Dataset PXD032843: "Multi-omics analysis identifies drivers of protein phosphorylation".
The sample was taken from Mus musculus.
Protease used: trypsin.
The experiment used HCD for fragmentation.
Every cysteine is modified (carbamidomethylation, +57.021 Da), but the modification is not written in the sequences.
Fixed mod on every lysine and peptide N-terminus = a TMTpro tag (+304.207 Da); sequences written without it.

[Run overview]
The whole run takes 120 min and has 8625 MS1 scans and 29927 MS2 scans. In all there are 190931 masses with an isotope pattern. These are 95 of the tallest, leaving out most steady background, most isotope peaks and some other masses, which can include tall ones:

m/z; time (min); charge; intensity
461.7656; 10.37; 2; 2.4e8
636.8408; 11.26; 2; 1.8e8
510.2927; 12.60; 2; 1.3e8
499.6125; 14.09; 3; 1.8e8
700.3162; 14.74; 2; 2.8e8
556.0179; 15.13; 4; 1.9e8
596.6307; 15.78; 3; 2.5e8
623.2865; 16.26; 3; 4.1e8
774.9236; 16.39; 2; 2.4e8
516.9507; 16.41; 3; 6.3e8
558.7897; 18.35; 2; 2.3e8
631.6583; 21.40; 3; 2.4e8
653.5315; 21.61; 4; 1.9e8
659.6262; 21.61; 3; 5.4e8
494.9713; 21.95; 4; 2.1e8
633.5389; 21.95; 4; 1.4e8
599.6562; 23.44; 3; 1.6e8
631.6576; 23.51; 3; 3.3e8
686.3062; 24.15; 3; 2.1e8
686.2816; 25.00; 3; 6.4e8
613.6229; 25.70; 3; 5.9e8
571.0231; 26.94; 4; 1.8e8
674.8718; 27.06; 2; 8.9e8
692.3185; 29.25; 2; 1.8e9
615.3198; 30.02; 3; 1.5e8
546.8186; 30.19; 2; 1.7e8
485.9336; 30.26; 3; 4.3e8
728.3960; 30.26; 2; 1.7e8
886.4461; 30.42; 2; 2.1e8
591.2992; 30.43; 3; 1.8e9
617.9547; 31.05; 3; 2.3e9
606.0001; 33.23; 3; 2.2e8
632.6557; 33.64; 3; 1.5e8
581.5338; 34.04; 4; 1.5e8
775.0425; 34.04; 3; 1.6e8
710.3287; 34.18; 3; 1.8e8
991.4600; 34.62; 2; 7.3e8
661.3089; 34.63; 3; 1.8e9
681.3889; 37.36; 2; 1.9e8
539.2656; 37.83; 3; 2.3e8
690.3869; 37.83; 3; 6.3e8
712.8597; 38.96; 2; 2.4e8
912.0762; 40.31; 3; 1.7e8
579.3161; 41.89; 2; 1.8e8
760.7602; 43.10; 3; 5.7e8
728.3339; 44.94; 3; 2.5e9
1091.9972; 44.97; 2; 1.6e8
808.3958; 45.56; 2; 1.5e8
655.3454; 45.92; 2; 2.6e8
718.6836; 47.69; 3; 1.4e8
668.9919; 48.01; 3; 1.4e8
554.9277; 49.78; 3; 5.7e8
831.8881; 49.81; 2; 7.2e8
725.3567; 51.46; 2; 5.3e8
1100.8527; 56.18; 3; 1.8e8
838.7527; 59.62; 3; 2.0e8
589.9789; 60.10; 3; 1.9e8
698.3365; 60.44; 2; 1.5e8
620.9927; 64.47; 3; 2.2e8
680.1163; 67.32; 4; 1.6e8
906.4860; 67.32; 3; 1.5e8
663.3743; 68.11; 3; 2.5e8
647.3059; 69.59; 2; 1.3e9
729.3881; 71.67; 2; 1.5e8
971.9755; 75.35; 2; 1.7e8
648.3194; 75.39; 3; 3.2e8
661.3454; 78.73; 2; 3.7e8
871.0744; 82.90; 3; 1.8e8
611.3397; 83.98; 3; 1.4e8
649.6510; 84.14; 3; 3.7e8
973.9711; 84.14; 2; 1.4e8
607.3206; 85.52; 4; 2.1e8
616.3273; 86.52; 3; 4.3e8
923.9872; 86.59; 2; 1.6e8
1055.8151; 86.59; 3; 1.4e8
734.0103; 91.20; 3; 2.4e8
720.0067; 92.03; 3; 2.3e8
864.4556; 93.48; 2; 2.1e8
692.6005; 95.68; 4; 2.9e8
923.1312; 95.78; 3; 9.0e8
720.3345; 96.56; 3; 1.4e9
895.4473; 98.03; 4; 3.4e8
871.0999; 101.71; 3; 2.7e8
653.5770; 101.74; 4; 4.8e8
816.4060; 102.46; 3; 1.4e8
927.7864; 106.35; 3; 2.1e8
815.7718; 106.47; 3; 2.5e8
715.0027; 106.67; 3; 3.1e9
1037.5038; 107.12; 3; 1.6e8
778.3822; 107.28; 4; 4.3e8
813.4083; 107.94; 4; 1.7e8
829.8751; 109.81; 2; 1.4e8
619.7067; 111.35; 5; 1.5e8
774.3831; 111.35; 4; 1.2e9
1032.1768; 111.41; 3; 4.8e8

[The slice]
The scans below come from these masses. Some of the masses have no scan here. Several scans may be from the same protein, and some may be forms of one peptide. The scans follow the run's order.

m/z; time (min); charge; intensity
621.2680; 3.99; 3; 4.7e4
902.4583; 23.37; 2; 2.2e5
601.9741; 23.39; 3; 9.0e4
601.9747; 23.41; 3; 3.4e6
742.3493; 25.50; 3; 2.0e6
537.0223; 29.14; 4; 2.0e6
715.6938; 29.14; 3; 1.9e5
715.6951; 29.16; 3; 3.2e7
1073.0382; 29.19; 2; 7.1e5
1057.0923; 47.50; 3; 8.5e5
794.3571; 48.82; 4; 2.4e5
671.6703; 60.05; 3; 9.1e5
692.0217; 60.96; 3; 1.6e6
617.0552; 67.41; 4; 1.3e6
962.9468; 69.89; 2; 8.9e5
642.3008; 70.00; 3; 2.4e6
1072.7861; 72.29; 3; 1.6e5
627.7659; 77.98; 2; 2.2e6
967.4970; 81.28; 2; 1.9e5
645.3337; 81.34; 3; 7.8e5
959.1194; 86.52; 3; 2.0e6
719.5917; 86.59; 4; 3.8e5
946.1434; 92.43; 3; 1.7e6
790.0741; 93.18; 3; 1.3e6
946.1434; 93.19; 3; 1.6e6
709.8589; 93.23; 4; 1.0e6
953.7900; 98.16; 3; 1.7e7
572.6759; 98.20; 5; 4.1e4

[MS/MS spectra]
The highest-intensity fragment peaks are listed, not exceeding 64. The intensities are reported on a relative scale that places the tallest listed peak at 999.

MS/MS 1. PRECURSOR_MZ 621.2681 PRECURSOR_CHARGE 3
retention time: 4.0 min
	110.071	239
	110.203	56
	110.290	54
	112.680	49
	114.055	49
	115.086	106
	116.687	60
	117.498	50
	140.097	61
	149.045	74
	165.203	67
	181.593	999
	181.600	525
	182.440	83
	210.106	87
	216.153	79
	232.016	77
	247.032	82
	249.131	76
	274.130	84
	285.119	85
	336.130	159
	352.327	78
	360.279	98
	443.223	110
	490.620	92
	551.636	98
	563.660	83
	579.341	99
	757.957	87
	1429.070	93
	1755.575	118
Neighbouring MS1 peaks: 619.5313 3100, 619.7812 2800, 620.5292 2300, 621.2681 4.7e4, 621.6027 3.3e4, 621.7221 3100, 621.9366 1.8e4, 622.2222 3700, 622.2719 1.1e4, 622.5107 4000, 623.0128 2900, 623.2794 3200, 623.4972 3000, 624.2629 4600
Fragment annotation: none made
Best match: unknown

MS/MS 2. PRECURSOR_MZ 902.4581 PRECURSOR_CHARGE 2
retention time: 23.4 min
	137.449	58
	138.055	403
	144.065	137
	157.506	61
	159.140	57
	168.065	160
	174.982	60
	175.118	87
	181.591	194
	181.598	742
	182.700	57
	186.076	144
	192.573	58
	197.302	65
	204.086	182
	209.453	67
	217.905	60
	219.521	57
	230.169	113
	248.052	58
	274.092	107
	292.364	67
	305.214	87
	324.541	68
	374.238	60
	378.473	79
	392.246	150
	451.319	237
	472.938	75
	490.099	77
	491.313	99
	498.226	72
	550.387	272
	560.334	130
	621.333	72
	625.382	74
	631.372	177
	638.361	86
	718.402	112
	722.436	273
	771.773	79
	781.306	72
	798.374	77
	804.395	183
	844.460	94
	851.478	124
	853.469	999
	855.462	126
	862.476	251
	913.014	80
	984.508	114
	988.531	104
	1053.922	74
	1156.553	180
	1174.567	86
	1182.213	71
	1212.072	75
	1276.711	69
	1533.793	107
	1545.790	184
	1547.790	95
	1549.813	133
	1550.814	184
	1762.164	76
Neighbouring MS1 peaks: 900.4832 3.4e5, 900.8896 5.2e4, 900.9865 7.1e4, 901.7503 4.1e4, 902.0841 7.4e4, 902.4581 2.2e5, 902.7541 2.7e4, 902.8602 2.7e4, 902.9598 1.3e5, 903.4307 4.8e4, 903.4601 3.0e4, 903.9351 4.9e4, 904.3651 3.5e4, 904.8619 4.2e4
Fragment annotation: y1 (451.32), y2 (550.39), y4 (722.44), y5 (851.48), y6 (988.53), b1 (392.25), b2 (491.31), b3-H3PO4 (560.33), b4-H3PO4 (631.37), b5-H3PO4 (718.40), b5-H2O (798.37), b6-H3PO4 (855.46), b7-H3PO4 (984.51), b9-H3PO4 (1156.55), p-H3PO4^2 (853.47), cleaved tag (305.21)
Best match: SVS(ph)ASHEGDVK
Estimated confidence: very high, 98%
Other possibilities: nothing close

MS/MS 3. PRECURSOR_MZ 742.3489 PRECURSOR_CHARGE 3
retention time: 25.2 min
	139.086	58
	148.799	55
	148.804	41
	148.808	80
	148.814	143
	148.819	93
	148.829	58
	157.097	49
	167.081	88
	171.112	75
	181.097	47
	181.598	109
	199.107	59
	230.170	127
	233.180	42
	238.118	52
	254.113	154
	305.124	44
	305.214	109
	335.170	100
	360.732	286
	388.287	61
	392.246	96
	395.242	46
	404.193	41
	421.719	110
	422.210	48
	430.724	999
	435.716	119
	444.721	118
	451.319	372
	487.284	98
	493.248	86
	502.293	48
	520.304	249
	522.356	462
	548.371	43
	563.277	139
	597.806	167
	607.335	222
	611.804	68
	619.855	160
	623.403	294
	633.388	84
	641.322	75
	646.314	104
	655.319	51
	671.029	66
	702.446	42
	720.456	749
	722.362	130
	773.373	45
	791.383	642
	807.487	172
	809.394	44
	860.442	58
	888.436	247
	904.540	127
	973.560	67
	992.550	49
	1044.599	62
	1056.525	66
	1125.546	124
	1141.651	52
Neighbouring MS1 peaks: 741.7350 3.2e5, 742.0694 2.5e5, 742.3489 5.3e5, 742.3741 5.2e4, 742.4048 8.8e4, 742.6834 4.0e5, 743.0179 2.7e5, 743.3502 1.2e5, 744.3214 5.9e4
Fragment annotation: y1 (451.32), y2 (522.36), y3 (623.40), y4 (720.46), y4^2 (360.73), y5 (807.49), y6 (904.54), b1 (392.25), b2 (520.30), b3 (607.34), b4 (722.36), y4-H2O (702.45), y5-H2O^2 (395.24), y7-H3PO4 (973.56), y7-H3PO4^2 (487.28), y8-H3PO4 (1044.60), y8-NH3 (1125.55), y8-NH3^2 (563.28), y9-H3PO4 (1141.65), y9-NH3^2 (611.80), y10-H3PO4^2 (619.86), b2-H2O (502.29), b5-H3PO4 (791.38), b6-H3PO4 (888.44), b8-H3PO4 (1056.53), PT-CO internal (171.11), PT-H2O internal (181.10), PT internal (199.11), cleaved tag (305.21)
Best match: SQSDS(ph)PPAS(ph)PSPTAK
Estimated confidence: very high, 99%
Other possibilities: nothing close

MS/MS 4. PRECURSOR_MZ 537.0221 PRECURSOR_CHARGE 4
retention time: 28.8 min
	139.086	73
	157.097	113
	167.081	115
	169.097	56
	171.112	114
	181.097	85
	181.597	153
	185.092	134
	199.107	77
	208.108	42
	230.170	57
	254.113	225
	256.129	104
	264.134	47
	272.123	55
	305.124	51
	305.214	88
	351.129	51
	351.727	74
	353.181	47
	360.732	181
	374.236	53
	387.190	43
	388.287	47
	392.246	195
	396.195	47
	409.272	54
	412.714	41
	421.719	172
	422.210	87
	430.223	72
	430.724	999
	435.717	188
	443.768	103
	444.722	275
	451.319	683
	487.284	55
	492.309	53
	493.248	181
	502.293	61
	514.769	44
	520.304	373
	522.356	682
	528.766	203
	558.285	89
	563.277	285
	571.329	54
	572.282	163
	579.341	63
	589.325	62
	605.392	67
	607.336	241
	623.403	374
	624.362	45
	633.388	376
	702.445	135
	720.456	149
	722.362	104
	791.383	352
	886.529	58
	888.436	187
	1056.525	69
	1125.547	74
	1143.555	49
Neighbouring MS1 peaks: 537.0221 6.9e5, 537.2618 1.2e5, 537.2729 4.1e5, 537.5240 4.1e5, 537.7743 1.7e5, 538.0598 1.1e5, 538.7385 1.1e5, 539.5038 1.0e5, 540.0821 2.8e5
Compared with scan 3, the neutral mass is about 79.97 Da lighter. Recurring here: that scan's b2, b3, b4, y1, y2, y3, y4 and y4^2.
Fragment annotation: y1 (451.32), y2 (522.36), y3 (623.40), y4 (720.46), y4^2 (360.73), b1 (392.25), b2 (520.30), b3 (607.34), b4 (722.36), y3-H2O (605.39), y4-H2O (702.45), y4-H2O^2 (351.73), y6-H2O (886.53), y6-H2O^2 (443.77), y7-H2O^2 (487.28), y9-H2O^2 (571.33), b2-H2O (502.29), b3-H2O (589.33), b5-H3PO4 (791.38), b6-H3PO4 (888.44), b8-H3PO4 (1056.53), b9-H3PO4 (1143.56), a2 (492.31), a3 (579.34), SP-CO internal (157.10), SP-H2O internal (167.08), PA internal (169.10), PT-CO internal (171.11), PT-H2O internal (181.10), SP internal (185.09), PT internal (199.11), SPS-H2O internal (254.11), PAS internal (256.13), SPS internal (272.12), PPAS internal (353.18), cleaved tag (305.21)
Best match: SQSDS(ph)PPASPSPTAK
Estimated confidence: very high, 99%
Other possibilities: nothing close

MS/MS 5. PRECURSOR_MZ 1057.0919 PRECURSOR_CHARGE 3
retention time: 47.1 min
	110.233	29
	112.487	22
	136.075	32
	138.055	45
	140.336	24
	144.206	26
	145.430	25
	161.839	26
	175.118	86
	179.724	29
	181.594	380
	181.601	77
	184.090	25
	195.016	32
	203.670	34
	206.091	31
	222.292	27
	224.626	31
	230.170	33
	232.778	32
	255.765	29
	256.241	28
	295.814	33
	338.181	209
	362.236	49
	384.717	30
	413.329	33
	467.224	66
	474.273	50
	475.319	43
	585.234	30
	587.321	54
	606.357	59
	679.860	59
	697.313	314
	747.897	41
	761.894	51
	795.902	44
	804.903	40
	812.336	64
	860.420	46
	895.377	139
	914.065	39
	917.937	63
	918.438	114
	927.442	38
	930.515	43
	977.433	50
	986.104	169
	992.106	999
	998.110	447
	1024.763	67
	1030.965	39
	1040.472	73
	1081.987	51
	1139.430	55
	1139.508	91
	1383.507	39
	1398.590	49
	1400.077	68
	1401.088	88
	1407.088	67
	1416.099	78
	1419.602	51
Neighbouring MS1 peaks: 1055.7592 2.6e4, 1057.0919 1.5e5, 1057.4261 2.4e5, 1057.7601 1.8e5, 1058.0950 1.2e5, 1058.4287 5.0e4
Fragment annotation: y1 (175.12), y2 (338.18), y3 (467.22), y5 (697.31), y6 (812.34), b1 (362.24), b2 (475.32), b3 (606.36), b7^2 (474.27), b9^2 (587.32), b11^2 (679.86), y7-H3PO4 (895.38), y11-H3PO4 (1383.51), b7-NH3 (930.52), b13-H3PO4^2 (795.90), b14-H3PO4^2 (860.42), b15-H3PO4^2 (917.94), immonium Y (136.08), b15-H3PO4^2 isotope (918.44)
Best match: GLMAGGRPEGQYS(ph)EDEDT(ph)DTEEYR
Estimated confidence: very high, 99%
Other possibilities: nothing close

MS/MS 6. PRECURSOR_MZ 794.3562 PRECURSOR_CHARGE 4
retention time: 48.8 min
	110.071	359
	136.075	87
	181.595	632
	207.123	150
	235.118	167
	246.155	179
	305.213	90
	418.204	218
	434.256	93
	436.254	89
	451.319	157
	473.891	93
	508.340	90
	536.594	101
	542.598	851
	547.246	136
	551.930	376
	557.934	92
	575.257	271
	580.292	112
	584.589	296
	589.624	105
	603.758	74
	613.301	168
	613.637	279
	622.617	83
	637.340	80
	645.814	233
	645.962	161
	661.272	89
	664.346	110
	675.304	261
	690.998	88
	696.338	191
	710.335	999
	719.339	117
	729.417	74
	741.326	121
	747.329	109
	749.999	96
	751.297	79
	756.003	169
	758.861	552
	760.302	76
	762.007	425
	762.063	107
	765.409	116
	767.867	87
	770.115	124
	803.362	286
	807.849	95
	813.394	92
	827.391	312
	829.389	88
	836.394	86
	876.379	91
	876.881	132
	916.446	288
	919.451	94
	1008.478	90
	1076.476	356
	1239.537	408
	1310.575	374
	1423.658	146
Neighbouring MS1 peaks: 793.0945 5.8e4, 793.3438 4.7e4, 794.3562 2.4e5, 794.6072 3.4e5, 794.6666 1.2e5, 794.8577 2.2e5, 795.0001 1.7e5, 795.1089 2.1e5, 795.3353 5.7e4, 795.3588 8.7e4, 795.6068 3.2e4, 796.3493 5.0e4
Fragment annotation: y2 (246.16), y4 (418.20), y5 (547.25), y6 (675.30), y7 (803.36), y8 (916.45), y9 (1076.48), y10 (1239.54), y11 (1310.58), y12 (1423.66), y14^2 (829.39), b1 (434.26), b3 (664.35), b6 (1008.48), b11^2 (807.85), b12^2 (876.38), b12^3 (584.59), b14^3 (645.96), b9-H3PO4^2 (645.81), b10-H3PO4^2 (710.34), b11-H3PO4^2 (758.86), b12-H3PO4^2 (827.39), b14-H3PO4^2 (919.45), PH-CO internal (207.12), PH internal (235.12), immonium H (110.07), immonium Y (136.08), cleaved tag (305.21), b12^2 isotope (876.88)
Best match: ETETQDRGS(ph)EPHLAYCLQQEGDRA
Estimated confidence: moderate, 75%
Other possibilities: ETET(ph)QDRGSEPHLAYCLQQEGDRA (very low, 15%); ET(ph)ETQDRGSEPHLAYCLQQEGDRA (very low, 5%)
Same sequence; the site is what is uncertain.

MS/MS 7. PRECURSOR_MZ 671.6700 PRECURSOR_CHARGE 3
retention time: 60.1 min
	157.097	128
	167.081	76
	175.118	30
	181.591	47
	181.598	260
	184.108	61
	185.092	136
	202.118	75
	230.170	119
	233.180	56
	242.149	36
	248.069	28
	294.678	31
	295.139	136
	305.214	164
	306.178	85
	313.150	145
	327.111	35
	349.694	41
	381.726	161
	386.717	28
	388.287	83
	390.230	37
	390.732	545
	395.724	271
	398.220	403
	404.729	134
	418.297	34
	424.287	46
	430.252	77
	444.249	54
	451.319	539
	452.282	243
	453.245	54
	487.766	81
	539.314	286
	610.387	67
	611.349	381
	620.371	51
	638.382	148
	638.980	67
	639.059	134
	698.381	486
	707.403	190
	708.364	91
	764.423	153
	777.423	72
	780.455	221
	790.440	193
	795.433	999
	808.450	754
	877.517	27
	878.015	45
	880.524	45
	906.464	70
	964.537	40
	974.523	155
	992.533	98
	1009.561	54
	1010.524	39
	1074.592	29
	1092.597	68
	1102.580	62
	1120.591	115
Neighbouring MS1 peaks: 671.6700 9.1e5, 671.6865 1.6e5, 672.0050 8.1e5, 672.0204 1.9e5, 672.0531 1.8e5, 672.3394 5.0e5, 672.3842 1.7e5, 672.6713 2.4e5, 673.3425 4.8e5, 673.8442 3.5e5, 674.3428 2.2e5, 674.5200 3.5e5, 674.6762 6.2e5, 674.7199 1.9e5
Fragment annotation: y1 (451.32), y2 (611.35), y2^2 (306.18), y3 (698.38), y3^2 (349.69), y4 (795.43), y4^2 (398.22), y6 (1010.52), b1 (452.28), b2 (539.31), b3 (638.38), y4-H2O (777.42), y5-NH3 (906.46), y5-H2O^2 (453.25), b3-H2O (620.37), b4-H3PO4 (707.40), b5-H3PO4 (808.45), b7-H3PO4 (992.53), b8-H3PO4 (1120.59), a1 (424.29), a3 (610.39), PS-CO internal (157.10), PS-H2O internal (167.08), PS internal (185.09), SC internal (248.07), PSQ-H2O internal (295.14), PSQ internal (313.15), cleaved tag (305.21)
Best match: FSVS(ph)TPSQPSCK
Estimated confidence: low, 60%
Other possibilities: FSVST(ph)PSQPSCK (low, 40%)
Same sequence; the site is what is uncertain.

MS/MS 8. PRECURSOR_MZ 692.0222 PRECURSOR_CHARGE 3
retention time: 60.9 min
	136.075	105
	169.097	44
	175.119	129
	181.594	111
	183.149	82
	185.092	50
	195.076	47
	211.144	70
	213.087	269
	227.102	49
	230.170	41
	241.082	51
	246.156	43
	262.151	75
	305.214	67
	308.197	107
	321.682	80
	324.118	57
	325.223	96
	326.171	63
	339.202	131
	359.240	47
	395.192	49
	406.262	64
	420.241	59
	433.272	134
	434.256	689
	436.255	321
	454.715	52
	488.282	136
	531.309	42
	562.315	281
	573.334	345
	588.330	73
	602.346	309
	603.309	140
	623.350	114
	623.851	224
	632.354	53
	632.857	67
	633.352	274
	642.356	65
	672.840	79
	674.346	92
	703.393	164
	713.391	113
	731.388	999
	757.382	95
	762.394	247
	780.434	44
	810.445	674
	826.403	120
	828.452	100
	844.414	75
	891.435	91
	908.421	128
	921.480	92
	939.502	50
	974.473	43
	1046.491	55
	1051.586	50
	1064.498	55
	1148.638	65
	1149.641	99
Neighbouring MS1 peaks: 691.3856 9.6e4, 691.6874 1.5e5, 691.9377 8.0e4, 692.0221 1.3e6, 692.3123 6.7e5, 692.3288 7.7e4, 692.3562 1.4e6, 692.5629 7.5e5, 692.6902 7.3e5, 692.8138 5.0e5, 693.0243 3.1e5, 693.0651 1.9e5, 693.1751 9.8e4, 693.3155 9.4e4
Fragment annotation: y1 (175.12), y2 (262.15), y5 (573.33), y8 (908.42), y8^2 (454.72), b1 (434.26), b2 (531.31), b3 (602.35), b4 (731.39), y6-H3PO4 (642.36), y6-H3PO4^2 (321.68), y10-H3PO4 (1051.59), y12-H3PO4^2 (623.35), a1 (406.26), a4 (703.39), PA internal (169.10), PL-CO internal (183.15), PL internal (211.14), EP internal (227.10), PPL internal (308.20), PLQ internal (339.20), PAEP internal (395.19), PPLQ internal (436.26), cleaved tag (305.21)
Best match: EPAEPPLQPAS(ph)PTLSR
Estimated confidence: very high, 99%
Other possibilities: nothing close

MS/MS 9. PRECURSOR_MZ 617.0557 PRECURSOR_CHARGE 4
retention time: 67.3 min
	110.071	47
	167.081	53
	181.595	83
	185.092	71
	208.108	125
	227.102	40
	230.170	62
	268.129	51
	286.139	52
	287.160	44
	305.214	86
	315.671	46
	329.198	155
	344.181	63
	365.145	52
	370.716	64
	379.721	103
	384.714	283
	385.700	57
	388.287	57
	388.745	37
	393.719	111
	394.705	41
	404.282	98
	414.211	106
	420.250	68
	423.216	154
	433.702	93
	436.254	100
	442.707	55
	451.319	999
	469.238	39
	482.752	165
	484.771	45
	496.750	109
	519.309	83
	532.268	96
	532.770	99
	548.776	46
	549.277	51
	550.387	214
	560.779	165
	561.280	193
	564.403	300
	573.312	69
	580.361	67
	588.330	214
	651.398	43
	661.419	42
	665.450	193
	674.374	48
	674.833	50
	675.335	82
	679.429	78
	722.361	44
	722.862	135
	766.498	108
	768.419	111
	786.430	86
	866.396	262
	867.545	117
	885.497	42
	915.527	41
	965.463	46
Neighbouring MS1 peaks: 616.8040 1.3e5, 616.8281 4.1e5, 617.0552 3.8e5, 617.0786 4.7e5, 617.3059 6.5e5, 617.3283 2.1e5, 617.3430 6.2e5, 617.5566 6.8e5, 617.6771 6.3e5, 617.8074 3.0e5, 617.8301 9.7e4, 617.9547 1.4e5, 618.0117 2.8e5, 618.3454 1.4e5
Fragment annotation: y1 (451.32), y2 (550.39), y3 (679.43), y4^2 (388.75), b1 (436.25), b2 (573.31), b2^2 (287.16), b3^2 (315.67), b4^2 (344.18), b5^2 (394.71), b6^2 (423.22), b7^2 (496.75), b8^2 (532.27), b9^2 (560.78), b11^2 (674.83), y3-H2O (661.42), b5-H2O^2 (385.70), b6-H2O^2 (414.21), GID internal (286.14), immonium H (110.07), cleaved tag (305.21), b8^2 isotope (532.77), b9^2 isotope (561.28), b11^2 isotope (675.34)
Best match: MHGGTGFAGIDSSS(ph)PEVK
Estimated confidence: moderate, 65%
Other possibilities: MHGGTGFAGIDSS(ph)SPEVK (very low, 15%); MHGGTGFAGIDS(ph)SSPEVK (very low, 15%)
Same sequence; the site is what is uncertain.

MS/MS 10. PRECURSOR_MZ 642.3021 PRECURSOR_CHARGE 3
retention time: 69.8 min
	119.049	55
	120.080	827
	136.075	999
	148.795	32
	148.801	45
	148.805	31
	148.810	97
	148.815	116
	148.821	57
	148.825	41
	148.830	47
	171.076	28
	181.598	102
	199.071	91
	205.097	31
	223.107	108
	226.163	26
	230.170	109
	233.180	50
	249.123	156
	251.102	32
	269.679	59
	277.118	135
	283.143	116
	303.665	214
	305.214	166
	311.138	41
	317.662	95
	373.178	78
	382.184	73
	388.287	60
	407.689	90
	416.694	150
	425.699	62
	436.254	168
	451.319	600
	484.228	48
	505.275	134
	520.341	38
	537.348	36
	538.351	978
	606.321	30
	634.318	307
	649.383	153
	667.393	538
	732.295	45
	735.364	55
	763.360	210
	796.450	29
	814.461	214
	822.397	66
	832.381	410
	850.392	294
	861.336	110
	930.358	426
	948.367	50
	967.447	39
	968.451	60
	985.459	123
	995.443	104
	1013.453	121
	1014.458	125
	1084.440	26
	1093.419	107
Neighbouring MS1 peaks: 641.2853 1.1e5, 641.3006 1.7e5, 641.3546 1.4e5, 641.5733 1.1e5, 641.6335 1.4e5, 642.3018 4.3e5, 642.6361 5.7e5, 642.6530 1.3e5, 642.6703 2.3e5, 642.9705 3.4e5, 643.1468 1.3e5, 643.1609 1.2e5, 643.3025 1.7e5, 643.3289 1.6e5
Fragment annotation: y1 (451.32), y1^2 (226.16), y2 (538.35), y2^2 (269.68), y3 (667.39), y4 (814.46), b1 (436.25), b3 (732.30), b4 (861.34), b5 (948.37), y2-H2O (520.34), y3-H2O (649.38), y4-H2O (796.45), b2-H3PO4 (505.28), b3-H3PO4 (634.32), b4-H3PO4 (763.36), b5-H3PO4 (850.39), b5-H2O (930.36), b6-H3PO4 (1013.45), b6-H2O (1093.42), SY-CO internal (223.11), FE-CO internal (249.12), SY internal (251.10), FE internal (277.12), YF-CO internal (283.14), YF internal (311.14), immonium F (120.08), immonium Y (136.08), cleaved tag (305.21), b6-H3PO4 isotope (1014.46)
Best match: MS(ph)EESYFESK
Estimated confidence: very high, 99%
Other possibilities: nothing close

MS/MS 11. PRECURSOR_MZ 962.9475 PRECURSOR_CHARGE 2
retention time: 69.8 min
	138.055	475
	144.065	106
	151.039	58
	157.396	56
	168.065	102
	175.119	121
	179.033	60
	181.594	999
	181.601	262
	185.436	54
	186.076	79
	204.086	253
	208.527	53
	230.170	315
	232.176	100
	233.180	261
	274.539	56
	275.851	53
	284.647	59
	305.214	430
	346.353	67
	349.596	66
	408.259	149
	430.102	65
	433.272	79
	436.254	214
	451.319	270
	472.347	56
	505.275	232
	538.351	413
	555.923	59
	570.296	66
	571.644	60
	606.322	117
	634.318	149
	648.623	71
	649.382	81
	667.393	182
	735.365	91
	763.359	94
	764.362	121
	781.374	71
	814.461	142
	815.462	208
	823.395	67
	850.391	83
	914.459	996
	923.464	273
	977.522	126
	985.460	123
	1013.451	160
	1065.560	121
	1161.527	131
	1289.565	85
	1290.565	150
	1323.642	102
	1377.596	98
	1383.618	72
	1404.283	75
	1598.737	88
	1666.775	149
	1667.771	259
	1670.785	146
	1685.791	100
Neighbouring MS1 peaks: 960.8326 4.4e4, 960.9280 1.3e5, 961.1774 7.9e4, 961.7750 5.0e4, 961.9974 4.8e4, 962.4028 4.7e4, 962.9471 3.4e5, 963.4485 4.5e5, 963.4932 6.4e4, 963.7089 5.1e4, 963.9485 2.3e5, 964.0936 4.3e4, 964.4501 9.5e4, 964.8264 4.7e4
The same neutral mass as scan 10, at another charge and at about the same time. The peaks in common include scan 10's b1, y1, y2, y3 and y4.
Fragment annotation: y1 (451.32), y2 (538.35), y3 (667.39), y4 (814.46), y5 (977.52), b1 (436.25), y3-H2O (649.38), b2-H3PO4 (505.28), b3-H3PO4 (634.32), b4-H3PO4 (763.36), b5-H3PO4 (850.39), b6-H3PO4 (1013.45), b8-H3PO4 (1289.57), a1 (408.26), cleaved tag (305.21)
Best match: MS(ph)EESYFESK
Estimated confidence: moderate, 70%
Other possibilities: MSEES(ph)YFESK (very low, 25%)
Same sequence; the site is what is uncertain.

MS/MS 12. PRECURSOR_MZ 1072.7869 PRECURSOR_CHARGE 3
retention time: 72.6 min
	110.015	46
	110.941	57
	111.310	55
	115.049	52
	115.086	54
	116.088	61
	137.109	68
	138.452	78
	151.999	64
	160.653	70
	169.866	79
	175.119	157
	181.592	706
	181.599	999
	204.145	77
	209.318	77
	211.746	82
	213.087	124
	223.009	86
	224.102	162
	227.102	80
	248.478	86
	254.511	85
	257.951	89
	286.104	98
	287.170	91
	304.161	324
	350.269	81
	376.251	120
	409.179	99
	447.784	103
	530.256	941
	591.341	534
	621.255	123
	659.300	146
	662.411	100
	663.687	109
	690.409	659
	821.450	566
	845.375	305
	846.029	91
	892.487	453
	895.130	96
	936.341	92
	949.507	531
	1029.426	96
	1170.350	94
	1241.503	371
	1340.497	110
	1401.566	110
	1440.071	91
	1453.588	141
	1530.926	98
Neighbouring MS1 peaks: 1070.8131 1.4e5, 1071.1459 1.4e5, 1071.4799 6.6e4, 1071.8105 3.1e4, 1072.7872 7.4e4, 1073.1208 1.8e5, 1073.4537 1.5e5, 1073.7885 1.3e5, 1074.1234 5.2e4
Fragment annotation: none made
Best match: unassigned

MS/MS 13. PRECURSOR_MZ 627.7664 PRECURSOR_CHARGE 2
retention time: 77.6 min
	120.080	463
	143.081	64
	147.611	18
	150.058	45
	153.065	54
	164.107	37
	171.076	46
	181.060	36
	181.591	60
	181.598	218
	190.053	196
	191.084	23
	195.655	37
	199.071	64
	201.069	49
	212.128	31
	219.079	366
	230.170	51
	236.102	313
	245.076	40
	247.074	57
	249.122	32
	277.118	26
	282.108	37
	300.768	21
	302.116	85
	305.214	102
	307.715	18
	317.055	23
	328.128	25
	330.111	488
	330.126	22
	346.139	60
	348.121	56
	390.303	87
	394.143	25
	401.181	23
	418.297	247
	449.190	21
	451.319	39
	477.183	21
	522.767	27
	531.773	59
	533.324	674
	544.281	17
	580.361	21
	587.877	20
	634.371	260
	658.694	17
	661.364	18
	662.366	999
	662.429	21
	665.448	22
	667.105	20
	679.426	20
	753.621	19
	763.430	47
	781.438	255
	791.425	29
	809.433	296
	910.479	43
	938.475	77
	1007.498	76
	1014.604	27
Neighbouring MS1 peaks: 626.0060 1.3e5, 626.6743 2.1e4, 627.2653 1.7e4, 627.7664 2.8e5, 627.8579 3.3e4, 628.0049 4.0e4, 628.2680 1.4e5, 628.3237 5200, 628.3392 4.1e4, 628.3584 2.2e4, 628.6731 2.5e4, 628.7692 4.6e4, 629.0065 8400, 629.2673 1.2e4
Fragment annotation: y1 (150.06), y2 (317.06), b1 (418.30), b2 (533.32), b3 (662.37), b4 (809.43), b5 (938.48), y2-H3PO4 (219.08), y3-H3PO4 (348.12), b4-H2O (791.43), b6-H3PO4 (1007.50), a1 (390.30), a3 (634.37), a4 (781.44), a5 (910.48), DE internal (245.08), EF-CO internal (249.12), EF internal (277.12), immonium F (120.08), cleaved tag (305.21)
Best match: IDEFES(ph)M
Estimated confidence: very high, 99%
Other possibilities: nothing close

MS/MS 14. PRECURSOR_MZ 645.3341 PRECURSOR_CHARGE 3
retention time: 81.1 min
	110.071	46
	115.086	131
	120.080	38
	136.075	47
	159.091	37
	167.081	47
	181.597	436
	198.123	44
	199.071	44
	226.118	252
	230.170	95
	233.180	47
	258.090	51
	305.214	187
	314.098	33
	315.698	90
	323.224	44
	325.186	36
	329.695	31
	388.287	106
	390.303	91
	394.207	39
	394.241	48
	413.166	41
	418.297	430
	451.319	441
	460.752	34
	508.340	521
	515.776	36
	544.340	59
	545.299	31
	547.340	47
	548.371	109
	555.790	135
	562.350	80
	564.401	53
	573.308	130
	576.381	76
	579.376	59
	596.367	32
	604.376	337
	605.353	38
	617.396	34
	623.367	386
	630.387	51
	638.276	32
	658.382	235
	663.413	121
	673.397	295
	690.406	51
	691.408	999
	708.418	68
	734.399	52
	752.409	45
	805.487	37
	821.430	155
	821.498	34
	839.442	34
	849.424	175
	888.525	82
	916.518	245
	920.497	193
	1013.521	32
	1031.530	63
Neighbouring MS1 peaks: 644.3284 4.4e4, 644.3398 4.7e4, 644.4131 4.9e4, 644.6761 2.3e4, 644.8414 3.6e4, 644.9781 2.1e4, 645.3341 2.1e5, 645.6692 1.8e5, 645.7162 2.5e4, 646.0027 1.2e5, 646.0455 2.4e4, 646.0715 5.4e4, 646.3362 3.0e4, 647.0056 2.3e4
Fragment annotation: y1 (451.32), y2 (508.34), y3 (623.37), y4 (752.41), b1 (418.30), b2 (604.38), b3 (691.41), b5 (916.52), y3-H2O (605.35), y4-H2O (734.40), y5-H3PO4 (821.43), y6-H3PO4 (920.50), y6-H3PO4^2 (460.75), y8-H3PO4^2 (573.31), b3-H2O (673.40), a1 (390.30), a2 (576.38), a3 (663.41), a5 (888.53), PQ-CO internal (198.12), PQ internal (226.12), PQV internal (325.19), immonium W (159.09), cleaved tag (305.21)
Best match: LWSPQVS(ph)EDGK
Estimated confidence: very high, 99%
Other possibilities: nothing close

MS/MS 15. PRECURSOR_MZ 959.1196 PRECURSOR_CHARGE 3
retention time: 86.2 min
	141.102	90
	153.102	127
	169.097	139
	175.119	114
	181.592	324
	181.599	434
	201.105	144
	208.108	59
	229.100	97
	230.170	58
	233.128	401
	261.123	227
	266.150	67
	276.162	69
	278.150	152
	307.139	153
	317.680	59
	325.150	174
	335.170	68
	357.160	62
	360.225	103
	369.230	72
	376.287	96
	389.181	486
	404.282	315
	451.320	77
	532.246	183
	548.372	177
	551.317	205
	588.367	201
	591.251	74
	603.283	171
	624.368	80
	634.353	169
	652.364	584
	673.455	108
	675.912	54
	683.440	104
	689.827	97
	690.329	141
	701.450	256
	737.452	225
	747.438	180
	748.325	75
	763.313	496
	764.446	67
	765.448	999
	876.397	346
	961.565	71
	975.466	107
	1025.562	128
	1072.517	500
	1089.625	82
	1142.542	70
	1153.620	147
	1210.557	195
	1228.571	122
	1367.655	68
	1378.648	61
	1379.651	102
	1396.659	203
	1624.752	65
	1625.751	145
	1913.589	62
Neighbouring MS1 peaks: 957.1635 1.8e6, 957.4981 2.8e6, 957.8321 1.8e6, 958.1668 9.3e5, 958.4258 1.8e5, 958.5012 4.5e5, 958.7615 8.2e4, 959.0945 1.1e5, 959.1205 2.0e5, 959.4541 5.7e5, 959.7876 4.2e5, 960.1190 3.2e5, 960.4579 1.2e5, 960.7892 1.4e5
Fragment annotation: y1 (175.12), y5 (532.25), y6 (603.28), y7 (763.31), y8 (876.40), y9 (975.47), y10 (1072.52), b1 (404.28), b2 (551.32), b3 (652.36), b4 (765.45), b6 (1025.56), b7 (1153.62), y12-H3PO4 (1228.57), y14-H3PO4 (1396.66), y16-H3PO4 (1624.75), b3-CH4SO (588.37), b3-H2O (634.35), b4-CH4SO (701.45), b4-H2O (747.44), b6-CH4SO (961.57), b7-CH4SO (1089.63), a1 (376.29), a3 (624.37), a4 (737.45), PA-CO internal (141.10), PA internal (169.10), PM-CO internal (201.11), PM internal (229.10), PY-CO internal (233.13), PY internal (261.12), QPM internal (357.16), PYQ internal (389.18)
Best match: VM(ox)TIPYQPMPASS(ph)PVICAGGQDR
Estimated confidence: high, 85%
Other possibilities: VM(ox)TIPYQPMPAS(ph)SPVICAGGQDR (very low, 15%)
Same sequence; the site is what is uncertain.

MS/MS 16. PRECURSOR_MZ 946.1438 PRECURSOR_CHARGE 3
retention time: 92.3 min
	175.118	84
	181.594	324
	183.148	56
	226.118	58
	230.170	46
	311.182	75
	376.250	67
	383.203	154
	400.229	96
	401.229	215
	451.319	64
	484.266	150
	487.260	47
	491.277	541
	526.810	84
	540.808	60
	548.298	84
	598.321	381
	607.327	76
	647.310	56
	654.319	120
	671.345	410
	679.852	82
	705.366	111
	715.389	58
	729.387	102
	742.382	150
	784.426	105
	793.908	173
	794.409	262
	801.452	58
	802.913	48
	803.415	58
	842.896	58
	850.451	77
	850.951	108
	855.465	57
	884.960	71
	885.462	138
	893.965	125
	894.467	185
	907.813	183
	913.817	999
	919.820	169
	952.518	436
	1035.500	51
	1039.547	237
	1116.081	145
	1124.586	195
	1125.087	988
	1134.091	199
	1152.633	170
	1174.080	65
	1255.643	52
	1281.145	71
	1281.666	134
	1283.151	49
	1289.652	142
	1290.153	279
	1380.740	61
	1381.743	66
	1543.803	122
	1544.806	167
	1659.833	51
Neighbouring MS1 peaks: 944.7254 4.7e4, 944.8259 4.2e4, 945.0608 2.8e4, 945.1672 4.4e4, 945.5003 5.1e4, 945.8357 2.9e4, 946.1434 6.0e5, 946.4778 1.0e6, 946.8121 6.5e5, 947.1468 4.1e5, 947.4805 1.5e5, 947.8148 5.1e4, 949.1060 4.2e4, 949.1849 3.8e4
Fragment annotation: y1 (175.12), y3 (400.23), y4 (487.26), y6 (671.35), y7 (742.38), y8 (855.47), y9 (952.52), y10 (1039.55), y11 (1152.63), y12 (1281.67), y13 (1380.74), y14 (1543.80), b1 (376.25), b2 (491.28), b3 (548.30), b5 (801.45), b5^2 (401.23), b9^2 (647.31), b12^2 (842.90), y3-NH3 (383.20), y6-NH3 (654.32), y21-H3PO4^2 (1124.59), b5-NH3 (784.43), b7-H3PO4^2 (484.27), b8-H3PO4^2 (540.81), b9-H3PO4^2 (598.32), b10-H3PO4^2 (679.85), b11-H3PO4^2 (729.39), b12-H3PO4^2 (793.91), b13-H3PO4^2 (850.45), b14-H3PO4^2 (893.97), PQ internal (226.12), GPR internal (311.18), b12-H3PO4^2 isotope (794.41), b13-H3PO4^2 isotope (850.95), b14-H3PO4^2 isotope (894.47), y13 isotope (1381.74), y14 isotope (1544.81)
Best match: ADGPRPS(ph)LDYVELSPLAPSSPQR
Estimated confidence: very high, 99%
Other possibilities: nothing close

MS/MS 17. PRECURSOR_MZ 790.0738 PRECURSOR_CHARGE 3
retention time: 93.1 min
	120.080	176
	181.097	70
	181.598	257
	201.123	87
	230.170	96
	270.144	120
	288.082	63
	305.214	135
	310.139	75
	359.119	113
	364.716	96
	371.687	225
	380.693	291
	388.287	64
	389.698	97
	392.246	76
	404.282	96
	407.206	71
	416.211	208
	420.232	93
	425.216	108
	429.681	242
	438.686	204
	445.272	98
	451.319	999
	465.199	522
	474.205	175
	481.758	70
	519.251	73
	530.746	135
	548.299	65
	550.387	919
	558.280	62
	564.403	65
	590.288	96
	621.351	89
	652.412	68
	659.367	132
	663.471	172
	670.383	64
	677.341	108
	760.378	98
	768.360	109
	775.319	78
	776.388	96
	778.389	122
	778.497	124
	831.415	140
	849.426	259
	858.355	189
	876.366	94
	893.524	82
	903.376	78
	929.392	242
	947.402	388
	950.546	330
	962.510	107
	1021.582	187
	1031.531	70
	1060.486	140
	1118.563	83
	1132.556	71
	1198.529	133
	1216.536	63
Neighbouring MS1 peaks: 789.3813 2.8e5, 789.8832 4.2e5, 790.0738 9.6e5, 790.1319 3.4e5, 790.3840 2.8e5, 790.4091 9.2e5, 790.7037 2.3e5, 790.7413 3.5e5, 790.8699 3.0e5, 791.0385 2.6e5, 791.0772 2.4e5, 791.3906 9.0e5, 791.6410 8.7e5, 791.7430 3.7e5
Fragment annotation: y1 (451.32), y2 (550.39), y3 (663.47), y4 (778.50), y5 (893.52), y6 (950.55), y7 (1021.58), b1 (392.25), b4 (775.32), b5 (876.37), b6 (947.40), b7 (1060.49), b3-H3PO4 (548.30), b4-H3PO4 (677.34), b5-H3PO4 (778.39), b5-H2O (858.36), b6-H3PO4 (849.43), b6-H2O (929.39), b7-H3PO4 (962.51), b9-H2O (1216.54), LS internal (201.12), GDD internal (288.08), AGDD internal (359.12), cleaved tag (305.21)
Best match: SS(ph)SETALSSLAGDDIVK
Estimated confidence: low, 55%
Other possibilities: SSS(ph)ETALSSLAGDDIVK (low, 45%)
Same sequence; the site is what is uncertain.

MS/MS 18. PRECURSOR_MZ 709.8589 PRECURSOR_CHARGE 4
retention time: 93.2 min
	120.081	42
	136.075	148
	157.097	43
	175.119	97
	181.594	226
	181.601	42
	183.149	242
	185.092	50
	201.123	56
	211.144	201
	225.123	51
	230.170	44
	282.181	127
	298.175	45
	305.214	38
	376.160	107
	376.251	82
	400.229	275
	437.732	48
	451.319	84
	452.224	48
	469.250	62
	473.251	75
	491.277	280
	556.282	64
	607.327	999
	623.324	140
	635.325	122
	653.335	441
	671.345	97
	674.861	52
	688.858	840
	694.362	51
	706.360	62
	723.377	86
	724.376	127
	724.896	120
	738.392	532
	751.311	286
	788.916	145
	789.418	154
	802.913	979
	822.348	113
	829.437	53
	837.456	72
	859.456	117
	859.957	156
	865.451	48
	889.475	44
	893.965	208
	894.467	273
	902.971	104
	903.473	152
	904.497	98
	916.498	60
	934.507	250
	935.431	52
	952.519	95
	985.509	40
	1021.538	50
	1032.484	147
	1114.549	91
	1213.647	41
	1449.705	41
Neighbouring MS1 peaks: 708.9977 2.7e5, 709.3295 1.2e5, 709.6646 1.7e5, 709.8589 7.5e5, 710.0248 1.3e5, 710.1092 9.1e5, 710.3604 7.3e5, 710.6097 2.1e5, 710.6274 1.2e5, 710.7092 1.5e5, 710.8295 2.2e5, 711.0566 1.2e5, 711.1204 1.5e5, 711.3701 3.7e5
The same neutral mass as scan 16, in a different charge state. A modification may sit on another residue here, which would move the fragments between the two sites. Shared peaks include scan 16's b1, b2, y1 and y3.
Fragment annotation: y1 (175.12), y3 (400.23), y6 (751.31), y6^2 (376.16), y7 (822.35), y8 (935.43), y9 (1032.48), b1 (376.25), b2 (491.28), b9 (1213.65), b9^2 (607.33), b10^2 (688.86), b11^2 (738.39), b12^2 (802.91), b13^2 (859.46), b14^2 (902.97), y4-H3PO4 (469.25), y5-H3PO4 (556.28), y6-H3PO4 (653.34), y7-H3PO4 (724.38), y8-H3PO4 (837.46), y9-H3PO4 (934.51), y10-H3PO4 (1021.54), b14-H2O^2 (893.97), PS-CO internal (157.10), PL-CO internal (183.15), PS internal (185.09), SL internal (201.12), PL internal (211.14), PLA internal (282.18), PSL internal (298.18), immonium Y (136.08), cleaved tag (305.21), b13^2 isotope (859.96), b14-H2O^2 isotope (894.47), b14^2 isotope (903.47)
Best match: ADGPRPSLDYVELSPLAPSS(ph)PQR
Estimated confidence: high, 95%
Other possibilities: nothing close

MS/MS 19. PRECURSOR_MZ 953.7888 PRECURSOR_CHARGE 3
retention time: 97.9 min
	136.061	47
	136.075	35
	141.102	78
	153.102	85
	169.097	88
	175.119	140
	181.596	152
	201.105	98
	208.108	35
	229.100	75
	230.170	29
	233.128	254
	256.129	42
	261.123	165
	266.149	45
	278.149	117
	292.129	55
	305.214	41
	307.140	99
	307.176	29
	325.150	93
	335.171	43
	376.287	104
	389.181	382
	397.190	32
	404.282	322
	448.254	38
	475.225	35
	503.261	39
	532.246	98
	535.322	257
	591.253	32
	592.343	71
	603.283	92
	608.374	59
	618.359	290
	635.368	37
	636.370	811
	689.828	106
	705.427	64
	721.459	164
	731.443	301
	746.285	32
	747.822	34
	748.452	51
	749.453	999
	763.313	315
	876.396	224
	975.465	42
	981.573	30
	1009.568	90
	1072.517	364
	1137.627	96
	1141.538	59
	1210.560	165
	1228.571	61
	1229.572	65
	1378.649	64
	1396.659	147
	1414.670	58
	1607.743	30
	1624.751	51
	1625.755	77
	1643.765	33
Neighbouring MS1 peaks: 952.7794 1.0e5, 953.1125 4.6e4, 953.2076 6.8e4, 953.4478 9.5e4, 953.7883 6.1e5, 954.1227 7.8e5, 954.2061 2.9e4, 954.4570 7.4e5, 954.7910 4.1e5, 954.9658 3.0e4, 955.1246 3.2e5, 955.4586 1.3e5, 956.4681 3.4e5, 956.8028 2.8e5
Relative to scan 15, the neutral mass is about 15.99 Da lighter. Shared peaks include that scan's b1, y1, y5, y6, y7, y8, y9 and y10. Shifted by that mass: scan 15's b2 to 535.32, b3 to 636.37, b4 to 749.45, b6 to 1009.57, b7 to 1137.63.
Fragment annotation: y1 (175.12), y4 (475.23), y5 (532.25), y6 (603.28), y7 (763.31), y8 (876.40), y9 (975.47), y10 (1072.52), y14^2 (747.82), b1 (404.28), b2 (535.32), b3 (636.37), b4 (749.45), b6 (1009.57), b7 (1137.63), y7-NH3 (746.29), y11-H3PO4 (1141.54), y12-H3PO4 (1228.57), y14-H3PO4 (1396.66), y16-H3PO4 (1624.75), b3-H2O (618.36), b4-H2O (731.44), a1 (376.29), a3 (608.37), a4 (721.46), a6 (981.57), PA-CO internal (141.10), PA internal (169.10), PM-CO internal (201.11), PM internal (229.10), PY-CO internal (233.13), PAS internal (256.13), PY internal (261.12), YQ internal (292.13), PYQ internal (389.18), PMPA internal (397.19), immonium Y (136.08), cleaved tag (305.21), y12-H3PO4 isotope (1229.57), y16-H3PO4 isotope (1625.76)
Best match: VMTIPYQPMPASS(ph)PVICAGGQDR
Estimated confidence: high, 95%
Other possibilities: nothing close

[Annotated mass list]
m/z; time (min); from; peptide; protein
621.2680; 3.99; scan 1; not assigned; -
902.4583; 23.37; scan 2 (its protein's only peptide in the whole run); SVS(ph)ASHEGDVK; Lbr (rests on one peptide)
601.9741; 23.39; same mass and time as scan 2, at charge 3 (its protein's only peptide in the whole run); SVS(ph)ASHEGDVK; Lbr (rests on one peptide)
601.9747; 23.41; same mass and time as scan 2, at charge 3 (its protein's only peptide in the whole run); SVS(ph)ASHEGDVK; Lbr (rests on one peptide)
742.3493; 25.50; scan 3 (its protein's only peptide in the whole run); SQSDS(ph)PPAS(ph)PSPTAK; Ppp1r12b (rests on one peptide)
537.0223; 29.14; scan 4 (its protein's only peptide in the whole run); SQSDS(ph)PPASPSPTAK; Ppp1r12b (rests on one peptide)
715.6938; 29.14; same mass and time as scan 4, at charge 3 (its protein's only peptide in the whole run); SQSDS(ph)PPASPSPTAK; Ppp1r12b (rests on one peptide)
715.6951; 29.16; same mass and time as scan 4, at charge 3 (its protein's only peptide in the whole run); SQSDS(ph)PPASPSPTAK; Ppp1r12b (rests on one peptide)
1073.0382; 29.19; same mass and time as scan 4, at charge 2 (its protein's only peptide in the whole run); SQSDS(ph)PPASPSPTAK; Ppp1r12b (rests on one peptide)
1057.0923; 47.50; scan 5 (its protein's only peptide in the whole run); GLMAGGRPEGQYS(ph)EDEDT(ph)DTEEYR; Ric8a (rests on one peptide)
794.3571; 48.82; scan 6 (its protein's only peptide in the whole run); ETETQDRGS(ph)EPHLAYCLQQEGDRA (site uncertain); Smpd2 (rests on one peptide)
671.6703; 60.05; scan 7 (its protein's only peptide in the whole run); FSVS(ph)TPSQPSCK (site uncertain); Trpm7 (rests on one peptide)
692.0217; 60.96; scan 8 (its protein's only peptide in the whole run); EPAEPPLQPAS(ph)PTLSR; Wnk4 (rests on one peptide)
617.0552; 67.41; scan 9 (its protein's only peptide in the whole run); MHGGTGFAGIDSSS(ph)PEVK (site uncertain); Pcbp1 (rests on one peptide)
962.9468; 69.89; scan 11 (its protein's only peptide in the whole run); MS(ph)EESYFESK (site uncertain); Map3k20 (rests on one peptide)
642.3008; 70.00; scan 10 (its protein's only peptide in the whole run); MS(ph)EESYFESK; Map3k20 (rests on one peptide)
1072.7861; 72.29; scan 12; not assigned; -
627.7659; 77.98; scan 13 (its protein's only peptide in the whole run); IDEFES(ph)M; Msn (or a close relative) (rests on one peptide)
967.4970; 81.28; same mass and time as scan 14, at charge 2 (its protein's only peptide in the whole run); LWSPQVS(ph)EDGK; Pdlim3 (rests on one peptide)
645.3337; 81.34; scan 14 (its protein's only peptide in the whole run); LWSPQVS(ph)EDGK; Pdlim3 (rests on one peptide)
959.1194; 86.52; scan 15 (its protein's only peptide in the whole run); VM(ox)TIPYQPMPASS(ph)PVICAGGQDR (site uncertain); Pcbp1 (rests on one peptide)
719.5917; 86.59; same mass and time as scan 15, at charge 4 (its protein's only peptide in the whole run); VM(ox)TIPYQPMPASS(ph)PVICAGGQDR (site uncertain); Pcbp1 (rests on one peptide)
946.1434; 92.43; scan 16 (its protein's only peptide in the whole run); ADGPRPS(ph)LDYVELSPLAPSSPQR; Triobp (rests on one peptide)
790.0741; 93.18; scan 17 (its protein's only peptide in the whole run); SS(ph)SETALSSLAGDDIVK (site uncertain); Cdr2 (rests on one peptide)
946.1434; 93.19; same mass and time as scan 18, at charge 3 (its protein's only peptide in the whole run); ADGPRPSLDYVELSPLAPSS(ph)PQR; Triobp (rests on one peptide)
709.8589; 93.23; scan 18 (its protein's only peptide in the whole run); ADGPRPSLDYVELSPLAPSS(ph)PQR; Triobp (rests on one peptide)
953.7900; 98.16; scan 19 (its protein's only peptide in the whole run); VMTIPYQPMPASS(ph)PVICAGGQDR; Pcbp1 (rests on one peptide)
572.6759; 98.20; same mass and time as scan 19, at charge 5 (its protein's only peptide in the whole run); VMTIPYQPMPASS(ph)PVICAGGQDR; Pcbp1 (rests on one peptide)

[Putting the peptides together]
- Scans 9, 15 and 19: 2 peptides of Poly(rC)-binding protein 1 (Pcbp1, P60335). These scans cover residues 178-200 and 251-268 of its 356 residues.